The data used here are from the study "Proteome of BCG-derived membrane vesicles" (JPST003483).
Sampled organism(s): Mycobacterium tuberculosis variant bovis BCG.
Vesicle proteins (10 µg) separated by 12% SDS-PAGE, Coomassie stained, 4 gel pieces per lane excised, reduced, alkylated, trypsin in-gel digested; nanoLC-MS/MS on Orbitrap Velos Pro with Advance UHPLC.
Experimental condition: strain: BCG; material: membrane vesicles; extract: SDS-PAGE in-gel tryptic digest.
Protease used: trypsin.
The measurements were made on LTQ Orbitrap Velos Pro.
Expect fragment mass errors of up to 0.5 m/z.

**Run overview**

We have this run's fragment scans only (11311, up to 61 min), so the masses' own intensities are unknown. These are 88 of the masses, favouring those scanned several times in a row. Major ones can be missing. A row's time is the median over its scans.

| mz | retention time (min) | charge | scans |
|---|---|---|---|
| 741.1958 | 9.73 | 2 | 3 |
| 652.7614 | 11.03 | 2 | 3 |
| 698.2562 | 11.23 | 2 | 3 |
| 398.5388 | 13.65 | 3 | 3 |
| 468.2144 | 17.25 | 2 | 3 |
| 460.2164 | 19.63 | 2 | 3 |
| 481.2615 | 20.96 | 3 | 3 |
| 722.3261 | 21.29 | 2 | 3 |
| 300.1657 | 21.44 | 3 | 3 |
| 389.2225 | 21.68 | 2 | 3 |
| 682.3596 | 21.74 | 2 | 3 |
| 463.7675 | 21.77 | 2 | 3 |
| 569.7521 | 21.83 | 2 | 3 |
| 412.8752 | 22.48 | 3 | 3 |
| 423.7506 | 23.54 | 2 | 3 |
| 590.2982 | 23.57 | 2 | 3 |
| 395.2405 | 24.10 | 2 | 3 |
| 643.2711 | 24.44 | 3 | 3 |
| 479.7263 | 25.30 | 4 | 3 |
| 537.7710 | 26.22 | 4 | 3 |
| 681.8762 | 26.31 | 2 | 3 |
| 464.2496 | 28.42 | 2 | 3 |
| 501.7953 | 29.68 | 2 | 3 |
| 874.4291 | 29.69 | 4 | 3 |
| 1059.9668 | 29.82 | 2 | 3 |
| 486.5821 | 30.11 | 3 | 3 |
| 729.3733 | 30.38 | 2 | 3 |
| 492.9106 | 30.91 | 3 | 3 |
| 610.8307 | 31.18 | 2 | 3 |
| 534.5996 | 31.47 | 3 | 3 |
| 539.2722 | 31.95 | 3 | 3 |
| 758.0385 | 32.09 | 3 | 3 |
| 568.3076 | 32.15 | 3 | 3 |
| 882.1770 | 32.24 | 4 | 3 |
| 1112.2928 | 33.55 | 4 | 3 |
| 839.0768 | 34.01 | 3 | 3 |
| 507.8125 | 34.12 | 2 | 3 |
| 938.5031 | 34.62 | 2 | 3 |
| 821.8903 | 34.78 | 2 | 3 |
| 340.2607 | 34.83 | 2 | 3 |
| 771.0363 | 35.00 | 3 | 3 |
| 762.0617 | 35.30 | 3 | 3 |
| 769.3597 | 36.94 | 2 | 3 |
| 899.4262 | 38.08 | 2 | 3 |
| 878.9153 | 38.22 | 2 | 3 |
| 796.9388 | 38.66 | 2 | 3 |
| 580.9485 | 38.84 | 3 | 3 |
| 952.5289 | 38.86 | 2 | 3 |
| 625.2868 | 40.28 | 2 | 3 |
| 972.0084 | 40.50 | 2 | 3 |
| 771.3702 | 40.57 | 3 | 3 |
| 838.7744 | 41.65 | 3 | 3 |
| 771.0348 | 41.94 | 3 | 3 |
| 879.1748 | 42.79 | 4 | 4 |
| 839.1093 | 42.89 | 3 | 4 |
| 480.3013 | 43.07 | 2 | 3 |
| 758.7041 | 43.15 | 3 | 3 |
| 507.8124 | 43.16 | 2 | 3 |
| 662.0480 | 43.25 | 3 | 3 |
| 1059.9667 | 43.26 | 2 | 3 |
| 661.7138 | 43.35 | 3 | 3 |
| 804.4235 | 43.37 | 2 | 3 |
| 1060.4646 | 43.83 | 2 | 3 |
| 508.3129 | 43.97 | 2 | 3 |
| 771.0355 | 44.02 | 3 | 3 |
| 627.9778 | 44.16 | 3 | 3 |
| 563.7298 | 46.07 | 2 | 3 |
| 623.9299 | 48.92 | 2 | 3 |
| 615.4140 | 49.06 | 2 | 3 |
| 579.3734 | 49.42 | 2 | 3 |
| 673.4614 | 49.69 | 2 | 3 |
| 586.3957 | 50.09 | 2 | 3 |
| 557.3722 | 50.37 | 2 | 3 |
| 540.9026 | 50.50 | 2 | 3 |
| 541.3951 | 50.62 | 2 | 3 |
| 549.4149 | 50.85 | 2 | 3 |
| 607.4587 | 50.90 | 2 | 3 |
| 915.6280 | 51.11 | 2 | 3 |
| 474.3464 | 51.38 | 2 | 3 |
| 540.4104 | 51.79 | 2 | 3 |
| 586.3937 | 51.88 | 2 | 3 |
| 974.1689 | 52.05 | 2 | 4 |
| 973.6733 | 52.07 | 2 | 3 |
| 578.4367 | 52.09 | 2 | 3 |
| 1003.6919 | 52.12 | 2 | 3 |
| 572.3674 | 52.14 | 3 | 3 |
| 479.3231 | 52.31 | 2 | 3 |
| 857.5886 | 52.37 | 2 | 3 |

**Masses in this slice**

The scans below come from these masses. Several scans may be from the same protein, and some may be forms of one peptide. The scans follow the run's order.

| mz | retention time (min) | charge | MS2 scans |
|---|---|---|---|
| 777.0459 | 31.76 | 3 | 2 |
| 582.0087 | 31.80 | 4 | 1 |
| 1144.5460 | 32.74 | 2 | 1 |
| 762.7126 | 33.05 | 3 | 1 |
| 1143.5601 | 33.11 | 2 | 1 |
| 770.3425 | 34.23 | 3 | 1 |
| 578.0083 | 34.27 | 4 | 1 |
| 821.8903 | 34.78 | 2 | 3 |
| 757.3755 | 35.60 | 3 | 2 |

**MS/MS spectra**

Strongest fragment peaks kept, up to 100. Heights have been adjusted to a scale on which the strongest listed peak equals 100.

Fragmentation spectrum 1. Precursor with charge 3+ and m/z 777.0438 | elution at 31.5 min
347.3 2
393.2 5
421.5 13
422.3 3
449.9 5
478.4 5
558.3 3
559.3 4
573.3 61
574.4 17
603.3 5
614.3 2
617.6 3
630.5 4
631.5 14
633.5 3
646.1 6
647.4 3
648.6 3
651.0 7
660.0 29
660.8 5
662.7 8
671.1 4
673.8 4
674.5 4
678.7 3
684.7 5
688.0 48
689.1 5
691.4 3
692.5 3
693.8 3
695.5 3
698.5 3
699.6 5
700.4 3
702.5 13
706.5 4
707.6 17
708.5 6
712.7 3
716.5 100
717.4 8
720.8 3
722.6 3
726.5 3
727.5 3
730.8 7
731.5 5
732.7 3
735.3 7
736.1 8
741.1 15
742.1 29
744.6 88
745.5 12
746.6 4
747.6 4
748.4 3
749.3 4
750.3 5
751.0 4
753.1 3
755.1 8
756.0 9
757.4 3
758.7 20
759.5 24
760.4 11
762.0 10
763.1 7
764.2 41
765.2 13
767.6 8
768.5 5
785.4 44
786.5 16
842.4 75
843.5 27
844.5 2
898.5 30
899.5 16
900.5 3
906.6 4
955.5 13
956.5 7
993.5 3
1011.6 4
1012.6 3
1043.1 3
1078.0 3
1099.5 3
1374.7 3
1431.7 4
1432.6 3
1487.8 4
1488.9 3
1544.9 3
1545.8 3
Suggested sequence: GFQSIH(cam)ESDM(ox)LLLPDPETAR (55%) / (cam)-GFQSIHESDM(ox)LLLPDPETAR (10%)
Source protein: Glutamine synthetase (glnA1, P9WN39), if the peptide is right
Fragment ions for the leading candidate:
- 716.5: b12++
- 573.3: y5
- 688.0: y6
- 785.4: y7
- 764.2: b13-H2O++
- 898.5: y8
- 660.0: b11++
- 574.4: y5 isotope
- 707.6: b12-H2O++
- 899.5: y8 isotope
- 786.5: y7 isotope
- 631.5: y16-H2O+++
- 955.5: y16++
- 689.1: y6 isotope
- 603.3: b10++
- 1011.6: y9
- 1431.7: b12
- 1012.6: y9 isotope
- 1545.8: b13 isotope
- 1544.9: b13
- 1432.6: b12 isotope
- 347.3: y3

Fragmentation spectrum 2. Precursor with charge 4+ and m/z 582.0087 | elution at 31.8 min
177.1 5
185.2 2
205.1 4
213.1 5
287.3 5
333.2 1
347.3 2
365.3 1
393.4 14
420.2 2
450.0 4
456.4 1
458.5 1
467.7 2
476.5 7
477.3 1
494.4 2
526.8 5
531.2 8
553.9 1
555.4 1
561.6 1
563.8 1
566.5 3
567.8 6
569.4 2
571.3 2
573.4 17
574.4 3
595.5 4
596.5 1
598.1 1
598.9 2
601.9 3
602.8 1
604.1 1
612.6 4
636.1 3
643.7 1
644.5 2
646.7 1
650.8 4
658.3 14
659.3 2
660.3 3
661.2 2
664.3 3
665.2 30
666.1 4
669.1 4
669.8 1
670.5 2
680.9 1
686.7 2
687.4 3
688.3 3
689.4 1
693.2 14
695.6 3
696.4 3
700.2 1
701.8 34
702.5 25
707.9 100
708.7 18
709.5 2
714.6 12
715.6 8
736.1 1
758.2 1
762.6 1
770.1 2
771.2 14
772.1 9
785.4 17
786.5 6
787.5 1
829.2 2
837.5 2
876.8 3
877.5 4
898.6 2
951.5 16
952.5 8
Suggested sequence: GFQSIHESDM(ox)LLLPDPETAR plus an iron(III) ion in place of three protons (+52.911 Da), site not determined (90%)
Source protein: Glutamine synthetase (glnA1, P9WN39)
Fragment ions:
- 707.9: y18+++
- 701.8: y18-H2O+++
- 665.2: y17+++
- 785.4: y7
- 573.4: y5
- 771.2: b13++
- 393.4: y7++
- 714.6: b12++
- 476.5: y4
- 786.5: y7 isotope
- 177.1: a2
- 205.1: b2
- 574.4: y5 isotope
- 688.3: y6
- 898.6: y8
- 347.3: y3
- 477.3: y4 isotope
- 689.4: y6 isotope

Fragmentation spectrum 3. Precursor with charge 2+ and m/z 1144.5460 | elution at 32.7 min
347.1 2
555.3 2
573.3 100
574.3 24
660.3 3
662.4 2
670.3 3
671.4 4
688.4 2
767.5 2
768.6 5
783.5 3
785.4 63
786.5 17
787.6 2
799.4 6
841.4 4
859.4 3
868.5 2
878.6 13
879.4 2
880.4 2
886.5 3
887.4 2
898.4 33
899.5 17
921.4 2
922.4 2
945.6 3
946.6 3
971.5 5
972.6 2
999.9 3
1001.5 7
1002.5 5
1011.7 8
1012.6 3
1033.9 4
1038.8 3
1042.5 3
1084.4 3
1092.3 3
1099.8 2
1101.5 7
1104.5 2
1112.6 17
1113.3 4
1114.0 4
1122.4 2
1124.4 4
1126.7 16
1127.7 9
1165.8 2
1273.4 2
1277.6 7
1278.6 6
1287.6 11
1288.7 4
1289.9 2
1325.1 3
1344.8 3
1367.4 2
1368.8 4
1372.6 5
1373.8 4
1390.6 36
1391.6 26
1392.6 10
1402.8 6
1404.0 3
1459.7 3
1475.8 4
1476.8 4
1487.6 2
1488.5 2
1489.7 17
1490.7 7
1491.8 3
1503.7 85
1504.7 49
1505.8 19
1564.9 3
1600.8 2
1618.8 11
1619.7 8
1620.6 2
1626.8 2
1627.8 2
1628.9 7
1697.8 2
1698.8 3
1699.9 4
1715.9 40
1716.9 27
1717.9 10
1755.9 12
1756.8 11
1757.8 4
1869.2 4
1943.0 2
Relative to scan 2, this peptide measures about 36.93 Da lighter. The peaks in common include that scan's y3, y5, y6, y7 and y8.
Suggested sequence: GFQSIHESDM(diox)LLLPDPETAR (90%)
Source protein: Glutamine synthetase (glnA1, P9WN39)
Fragment ions:
- 573.3: y5
- 1503.7: b13
- 785.4: y7
- 1504.7: b13 isotope
- 1715.9: b15
- 1390.6: b12
- 898.4: y8
- 1716.9: b15 isotope
- 1391.6: b12 isotope
- 574.3: y5 isotope
- 899.5: y8 isotope
- 786.5: y7 isotope
- 1489.7: y13
- 878.6: y15++
- 1755.9: y15
- 1618.8: y14
- 1756.8: y15 isotope
- 1287.6: y11
- 1619.7: y14 isotope
- 1011.7: y9
- 1001.5: b9
- 1277.6: b11
- 1490.7: y13 isotope
- 1278.6: b11 isotope
- 799.4: b7
- 1402.8: y12
- 1372.6: b12-H2O
- 1002.5: b9 isotope
- 1475.8: a13
- 1288.7: y11 isotope
- 1373.8: b12-H2O isotope
- 1699.9: b15-NH3 isotope
- 1042.5: y18++
- 1404.0: y12 isotope
- 1012.6: y9 isotope
- 886.5: b8
- 1698.8: b15-NH3
- 347.1: y3
- 555.3: y5-H2O
- 1697.8: b15-H2O
- 868.5: b8-H2O
- 880.4: y8-H2O
- 688.4: y6

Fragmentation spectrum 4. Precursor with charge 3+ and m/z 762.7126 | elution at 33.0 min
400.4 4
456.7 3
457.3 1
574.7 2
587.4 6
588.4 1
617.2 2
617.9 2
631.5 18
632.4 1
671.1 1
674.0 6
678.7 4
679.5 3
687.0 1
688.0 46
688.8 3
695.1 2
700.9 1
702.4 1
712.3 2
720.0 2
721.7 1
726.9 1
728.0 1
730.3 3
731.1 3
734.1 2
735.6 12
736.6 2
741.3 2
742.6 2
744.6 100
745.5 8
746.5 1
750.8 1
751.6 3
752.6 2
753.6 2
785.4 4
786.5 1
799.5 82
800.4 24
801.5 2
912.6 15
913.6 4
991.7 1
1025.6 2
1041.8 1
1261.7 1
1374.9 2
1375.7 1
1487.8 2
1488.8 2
Suggested sequence: GFQSIHESDM(ox)LLLPDPE(me)TAR (35%)
Source protein: Glutamine synthetase (glnA1, P9WN39), if the peptide is right
Fragment ions:
- 744.6: y13++ or b13++
- 799.5: y7 or b7
- 688.0: b12++
- 631.5: b11++
- 912.6: y8
- 735.6: b13-H2O++ or y13-H2O++
- 587.4: y5
- 913.6: y8 isotope
- 456.7: y8++
- 1374.9: b12
- 1375.7: b12 isotope
- 588.4: y5 isotope
- 1261.7: b11

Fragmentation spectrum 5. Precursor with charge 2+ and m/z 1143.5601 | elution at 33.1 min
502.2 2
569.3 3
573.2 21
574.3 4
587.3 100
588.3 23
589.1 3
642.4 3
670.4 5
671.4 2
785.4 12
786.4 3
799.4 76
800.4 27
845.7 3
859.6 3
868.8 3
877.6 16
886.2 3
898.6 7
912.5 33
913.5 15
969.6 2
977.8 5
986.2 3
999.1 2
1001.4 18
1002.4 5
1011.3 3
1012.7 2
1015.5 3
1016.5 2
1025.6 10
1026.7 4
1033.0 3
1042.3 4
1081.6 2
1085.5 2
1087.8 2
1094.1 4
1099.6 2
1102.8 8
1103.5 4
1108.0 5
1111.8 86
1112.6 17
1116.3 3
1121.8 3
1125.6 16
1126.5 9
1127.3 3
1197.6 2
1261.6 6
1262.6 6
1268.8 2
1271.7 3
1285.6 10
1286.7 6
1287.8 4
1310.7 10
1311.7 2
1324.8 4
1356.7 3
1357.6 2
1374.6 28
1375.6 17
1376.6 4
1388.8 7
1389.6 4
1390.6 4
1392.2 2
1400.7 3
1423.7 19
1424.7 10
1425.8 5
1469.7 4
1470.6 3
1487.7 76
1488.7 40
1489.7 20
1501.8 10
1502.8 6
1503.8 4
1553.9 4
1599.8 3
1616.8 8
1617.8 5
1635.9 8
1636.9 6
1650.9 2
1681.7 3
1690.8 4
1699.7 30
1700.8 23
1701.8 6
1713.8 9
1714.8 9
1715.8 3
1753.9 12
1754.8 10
Suggested sequence: GFQSIHESDM(ox)LLLPDPE(me)TAR (70%)
Source protein: Glutamine synthetase (glnA1, P9WN39), if the peptide is right
Fragment ions:
- 587.3: y5
- 799.4: y7 or b7
- 1487.7: y13
- 1488.7: y13 isotope
- 912.5: y8
- 1699.7: b15
- 1374.6: b12
- 588.3: y5 isotope
- 1700.8: b15 isotope
- 1001.4: b9
- 1375.6: b12 isotope
- 877.6: y15++
- 913.5: y8 isotope
- 1753.9: y15
- 1285.6: y11
- 1754.8: y15 isotope
- 1025.6: y9
- 1616.8: y14
- 1286.7: y11 isotope
- 1261.6: b11
- 1262.6: b11 isotope
- 1002.4: b9 isotope
- 1617.8: y14 isotope
- 670.4: b6
- 1026.7: y9 isotope
- 569.3: y5-H2O
- 1400.7: y12
- 1681.7: b15-H2O
- 1599.8: y14-NH3
- 1356.7: b12-H2O
- 642.4: a6
- 671.4: b6 isotope

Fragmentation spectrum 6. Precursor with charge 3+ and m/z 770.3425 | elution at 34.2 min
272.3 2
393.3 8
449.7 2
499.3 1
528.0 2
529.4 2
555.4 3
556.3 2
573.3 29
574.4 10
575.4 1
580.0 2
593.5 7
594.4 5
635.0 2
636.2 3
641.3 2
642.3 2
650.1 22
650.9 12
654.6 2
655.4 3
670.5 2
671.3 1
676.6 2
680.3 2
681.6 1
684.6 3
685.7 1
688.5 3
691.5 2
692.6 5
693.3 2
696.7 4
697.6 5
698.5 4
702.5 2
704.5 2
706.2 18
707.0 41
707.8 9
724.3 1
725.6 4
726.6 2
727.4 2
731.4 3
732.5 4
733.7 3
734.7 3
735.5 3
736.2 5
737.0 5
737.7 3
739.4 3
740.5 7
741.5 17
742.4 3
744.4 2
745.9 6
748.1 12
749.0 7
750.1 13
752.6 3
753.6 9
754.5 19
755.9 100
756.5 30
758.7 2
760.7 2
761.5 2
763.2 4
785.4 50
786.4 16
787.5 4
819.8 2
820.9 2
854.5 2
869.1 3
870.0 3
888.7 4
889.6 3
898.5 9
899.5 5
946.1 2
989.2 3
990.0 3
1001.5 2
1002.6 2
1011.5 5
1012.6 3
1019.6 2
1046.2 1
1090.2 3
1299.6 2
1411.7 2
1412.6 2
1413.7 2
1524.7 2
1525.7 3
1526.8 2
Compared with scan 2, the neutral mass is about 16.00 Da lighter. Shared peaks include that scan's y5, y6, y7, y7++ and y8. Moved by the same mass, divided by the ion's charge: scan 2's b12++ to 706.2.
Suggested sequence: GFQSIHESDMLLLPDPETAR with an iron(III) ion in place of three protons (+52.911 Da); the site is not settled (90%)
Source protein: Glutamine synthetase (glnA1, P9WN39)
Fragment ions:
- 755.9: y13++
- 785.4: y7
- 573.3: y5
- 650.1: b11++
- 706.2: b12++
- 786.4: y7 isotope
- 574.4: y5 isotope
- 898.5: y8
- 753.6: b13-H2O++
- 393.3: y7++
- 899.5: y8 isotope
- 1011.5: y9
- 989.2: y17++
- 1012.6: y9 isotope
- 688.5: y6
- 869.1: b15++
- 1411.7: b12
- 1412.6: b12 isotope

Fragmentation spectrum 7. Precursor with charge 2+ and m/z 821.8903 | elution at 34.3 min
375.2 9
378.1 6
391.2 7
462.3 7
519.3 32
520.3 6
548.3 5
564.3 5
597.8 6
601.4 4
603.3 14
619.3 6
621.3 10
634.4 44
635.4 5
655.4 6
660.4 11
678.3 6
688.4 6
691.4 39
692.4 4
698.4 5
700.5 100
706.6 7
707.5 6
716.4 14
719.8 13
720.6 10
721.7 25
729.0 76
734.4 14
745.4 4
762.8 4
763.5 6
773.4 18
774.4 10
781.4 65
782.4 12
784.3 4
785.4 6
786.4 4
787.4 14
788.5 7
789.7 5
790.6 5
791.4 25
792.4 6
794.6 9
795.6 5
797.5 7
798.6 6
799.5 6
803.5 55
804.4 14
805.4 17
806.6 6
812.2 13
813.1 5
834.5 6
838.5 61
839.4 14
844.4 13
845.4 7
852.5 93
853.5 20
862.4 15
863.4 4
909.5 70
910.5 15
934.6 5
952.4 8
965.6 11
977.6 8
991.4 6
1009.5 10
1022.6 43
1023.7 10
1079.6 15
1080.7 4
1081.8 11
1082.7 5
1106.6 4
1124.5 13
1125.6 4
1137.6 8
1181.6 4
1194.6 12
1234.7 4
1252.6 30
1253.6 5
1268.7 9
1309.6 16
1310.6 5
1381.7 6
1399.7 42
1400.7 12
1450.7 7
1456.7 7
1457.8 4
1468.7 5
Suggested sequence: no reliable match

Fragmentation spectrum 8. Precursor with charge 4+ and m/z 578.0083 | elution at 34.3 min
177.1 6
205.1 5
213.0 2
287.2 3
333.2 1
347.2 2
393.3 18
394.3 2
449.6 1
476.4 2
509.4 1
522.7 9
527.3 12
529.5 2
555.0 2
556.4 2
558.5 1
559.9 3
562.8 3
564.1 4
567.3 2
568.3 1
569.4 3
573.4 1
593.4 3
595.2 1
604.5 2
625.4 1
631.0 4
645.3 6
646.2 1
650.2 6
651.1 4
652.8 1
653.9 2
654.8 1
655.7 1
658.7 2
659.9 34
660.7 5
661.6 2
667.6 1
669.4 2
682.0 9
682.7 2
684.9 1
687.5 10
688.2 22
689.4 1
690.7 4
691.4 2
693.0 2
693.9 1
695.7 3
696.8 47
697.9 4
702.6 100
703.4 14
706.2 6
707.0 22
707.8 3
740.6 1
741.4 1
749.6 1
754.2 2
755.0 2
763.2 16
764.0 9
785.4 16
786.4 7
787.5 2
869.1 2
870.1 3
Same neutral mass as scan 6, at another charge and at about the same time. A modification may sit on another residue here, which would move the fragments between the two sites. Shared peaks include scan 6's b12++, b15++, y6, y7 and y7++.
Suggested sequence: GFQSIHESDMLLLPDPETAR plus an iron(III) ion in place of three protons (+52.911 Da), site not determined (90%)
Source protein: Glutamine synthetase (glnA1, P9WN39)
Fragment ions:
- 702.6: y18+++
- 659.9: y17+++
- 688.2: y6
- 393.3: y7++
- 763.2: b13++
- 785.4: y7
- 786.4: y7 isotope
- 177.1: a2
- 706.2: b12++
- 205.1: b2
- 562.8: y10++
- 287.2: y5++
- 869.1: b15++

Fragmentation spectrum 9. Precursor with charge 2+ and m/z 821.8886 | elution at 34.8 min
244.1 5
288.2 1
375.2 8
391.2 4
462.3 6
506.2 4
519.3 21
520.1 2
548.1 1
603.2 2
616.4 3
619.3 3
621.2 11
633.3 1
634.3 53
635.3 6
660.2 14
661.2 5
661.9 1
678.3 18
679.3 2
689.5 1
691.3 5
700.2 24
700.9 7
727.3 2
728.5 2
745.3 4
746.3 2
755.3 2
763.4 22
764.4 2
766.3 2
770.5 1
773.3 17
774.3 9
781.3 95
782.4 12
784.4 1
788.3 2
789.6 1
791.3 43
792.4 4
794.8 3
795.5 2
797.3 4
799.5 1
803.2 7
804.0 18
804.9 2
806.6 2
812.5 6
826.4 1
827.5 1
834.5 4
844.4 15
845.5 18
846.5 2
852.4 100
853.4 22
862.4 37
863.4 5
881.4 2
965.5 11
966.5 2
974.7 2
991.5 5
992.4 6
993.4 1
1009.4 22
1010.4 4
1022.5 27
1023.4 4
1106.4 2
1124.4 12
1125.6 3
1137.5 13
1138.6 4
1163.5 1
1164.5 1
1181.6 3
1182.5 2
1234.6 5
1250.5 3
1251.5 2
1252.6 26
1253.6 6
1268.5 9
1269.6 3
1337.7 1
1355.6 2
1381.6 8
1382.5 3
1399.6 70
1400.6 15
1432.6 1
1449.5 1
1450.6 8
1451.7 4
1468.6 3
Suggested sequence: (cam)-SVFDDGLAFDGSSIR (70%)
Source protein: Glutamine synthetase (glnA1, P9WN39), if the peptide is right
Fragment ions:
- 852.4: y8
- 781.3: y7
- 1399.6: y13
- 634.3: y6
- 791.3: b7
- 862.4: b8
- 1022.5: y10
- 1252.6: y12
- 700.2: y13++
- 763.4: y7-H2O or a7
- 1009.4: b9
- 853.4: y8 isotope
- 519.3: y5
- 678.3: b6
- 773.3: b7-H2O
- 1400.6: y13 isotope
- 844.4: b8-H2O
- 660.2: b6-H2O
- 1137.5: y11
- 1124.4: b10
- 782.4: y7 isotope
- 965.5: y9
- 621.2: b5
- 774.3: b7-H2O isotope
- 1268.5: b12
- 1381.6: y13-H2O
- 375.2: y3
- 1450.6: b14-H2O
- 462.3: y4
- 635.3: y6 isotope
- 992.4: b9-NH3
- 1253.6: y12 isotope
- 863.4: b8 isotope
- 991.5: b9-H2O
- 244.1: b2
- 661.2: b6-H2O isotope
- 1234.6: y12-H2O
- 1023.4: y10 isotope
- 1138.6: y11 isotope
- 792.4: b7 isotope
- 506.2: b4
- 1010.4: b9 isotope
- 616.4: y6-H2O
- 1125.6: b10 isotope
- 1269.6: b12 isotope
- 1181.6: b11
- 1250.5: b12-H2O
- 1468.6: b14
- 520.1: y5 isotope
- 1251.5: b12-H2O isotope
- 1182.5: b11 isotope
- 679.3: b6 isotope
- 966.5: y9 isotope
- 993.4: b9-NH3 isotope
- 288.2: y2

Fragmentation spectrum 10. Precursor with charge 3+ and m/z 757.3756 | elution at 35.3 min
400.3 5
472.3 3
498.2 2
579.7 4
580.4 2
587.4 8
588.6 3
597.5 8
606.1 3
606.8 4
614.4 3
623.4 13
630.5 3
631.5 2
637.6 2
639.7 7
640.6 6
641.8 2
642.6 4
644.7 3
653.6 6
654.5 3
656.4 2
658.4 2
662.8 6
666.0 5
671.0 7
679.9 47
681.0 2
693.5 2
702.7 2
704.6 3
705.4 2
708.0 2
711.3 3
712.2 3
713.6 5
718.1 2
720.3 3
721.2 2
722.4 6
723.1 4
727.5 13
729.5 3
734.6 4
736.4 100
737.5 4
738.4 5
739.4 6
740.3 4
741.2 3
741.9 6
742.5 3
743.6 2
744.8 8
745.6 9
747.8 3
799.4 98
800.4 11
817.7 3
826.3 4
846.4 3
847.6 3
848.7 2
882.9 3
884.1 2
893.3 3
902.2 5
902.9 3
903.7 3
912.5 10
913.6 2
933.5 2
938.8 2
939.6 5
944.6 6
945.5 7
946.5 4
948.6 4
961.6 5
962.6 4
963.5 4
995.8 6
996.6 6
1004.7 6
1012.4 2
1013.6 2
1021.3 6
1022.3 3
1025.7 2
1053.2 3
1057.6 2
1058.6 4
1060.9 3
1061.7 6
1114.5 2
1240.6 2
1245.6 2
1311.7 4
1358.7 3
Suggested sequence: GFQSIHESDMLLLPDPE(me)TAR (35%)
Source protein: Glutamine synthetase (glnA1, P9WN39), if the peptide is right
Fragment ions:
- 736.4: y13++ or b13++
- 799.4: y7 or b7
- 679.9: b12++
- 623.4: b11++
- 727.5: b13-H2O++ or y13-H2O++
- 912.5: y8
- 587.4: y5
- 1358.7: b12
- 588.6: y5 isotope
- 1245.6: b11
- 1025.7: y9
- 913.6: y8 isotope

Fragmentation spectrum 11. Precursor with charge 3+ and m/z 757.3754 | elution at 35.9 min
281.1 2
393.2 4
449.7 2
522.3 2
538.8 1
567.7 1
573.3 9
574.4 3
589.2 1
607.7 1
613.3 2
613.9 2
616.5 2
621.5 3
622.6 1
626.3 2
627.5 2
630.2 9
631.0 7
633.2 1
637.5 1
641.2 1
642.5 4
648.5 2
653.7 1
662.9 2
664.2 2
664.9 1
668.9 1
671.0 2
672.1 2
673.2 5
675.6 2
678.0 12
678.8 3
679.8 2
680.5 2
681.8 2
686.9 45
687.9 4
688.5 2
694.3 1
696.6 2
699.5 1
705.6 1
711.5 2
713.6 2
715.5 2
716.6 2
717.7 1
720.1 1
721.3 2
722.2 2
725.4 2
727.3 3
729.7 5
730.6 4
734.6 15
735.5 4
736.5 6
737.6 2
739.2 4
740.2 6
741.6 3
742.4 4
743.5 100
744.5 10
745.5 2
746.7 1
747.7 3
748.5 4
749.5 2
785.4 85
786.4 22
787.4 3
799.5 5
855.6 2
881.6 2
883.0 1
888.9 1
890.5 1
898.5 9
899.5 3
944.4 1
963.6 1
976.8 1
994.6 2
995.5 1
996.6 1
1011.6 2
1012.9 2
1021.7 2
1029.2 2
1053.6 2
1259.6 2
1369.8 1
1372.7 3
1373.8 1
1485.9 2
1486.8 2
Suggested sequence: unidentified

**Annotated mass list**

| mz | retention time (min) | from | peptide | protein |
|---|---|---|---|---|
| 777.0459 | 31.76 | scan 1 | GFQSIH(cam)ESDM(ox)LLLPDPETAR (uncertain) | glnA1, if the peptide is right |
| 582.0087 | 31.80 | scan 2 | GFQSIHESDM(ox)LLLPDPETAR with an iron(III) ion in place of three protons (+52.911 Da); the site is not settled | glnA1 |
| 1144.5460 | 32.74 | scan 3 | GFQSIHESDM(diox)LLLPDPETAR | glnA1 |
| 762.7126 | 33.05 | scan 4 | GFQSIHESDM(ox)LLLPDPE(me)TAR (only a guess) | glnA1, if the peptide is right |
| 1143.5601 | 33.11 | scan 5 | GFQSIHESDM(ox)LLLPDPE(me)TAR (uncertain) | glnA1, if the peptide is right |
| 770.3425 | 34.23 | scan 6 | GFQSIHESDMLLLPDPETAR with an iron(III) ion in place of three protons (+52.911 Da); the site is not settled | glnA1 |
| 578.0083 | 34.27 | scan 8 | GFQSIHESDMLLLPDPETAR with an iron(III) ion in place of three protons (+52.911 Da); the site is not settled | glnA1 |
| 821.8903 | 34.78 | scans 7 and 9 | (cam)-SVFDDGLAFDGSSIR (uncertain) | glnA1, if the peptide is right |
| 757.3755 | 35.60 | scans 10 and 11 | GFQSIHESDMLLLPDPE(me)TAR (only a guess) | glnA1, if the peptide is right |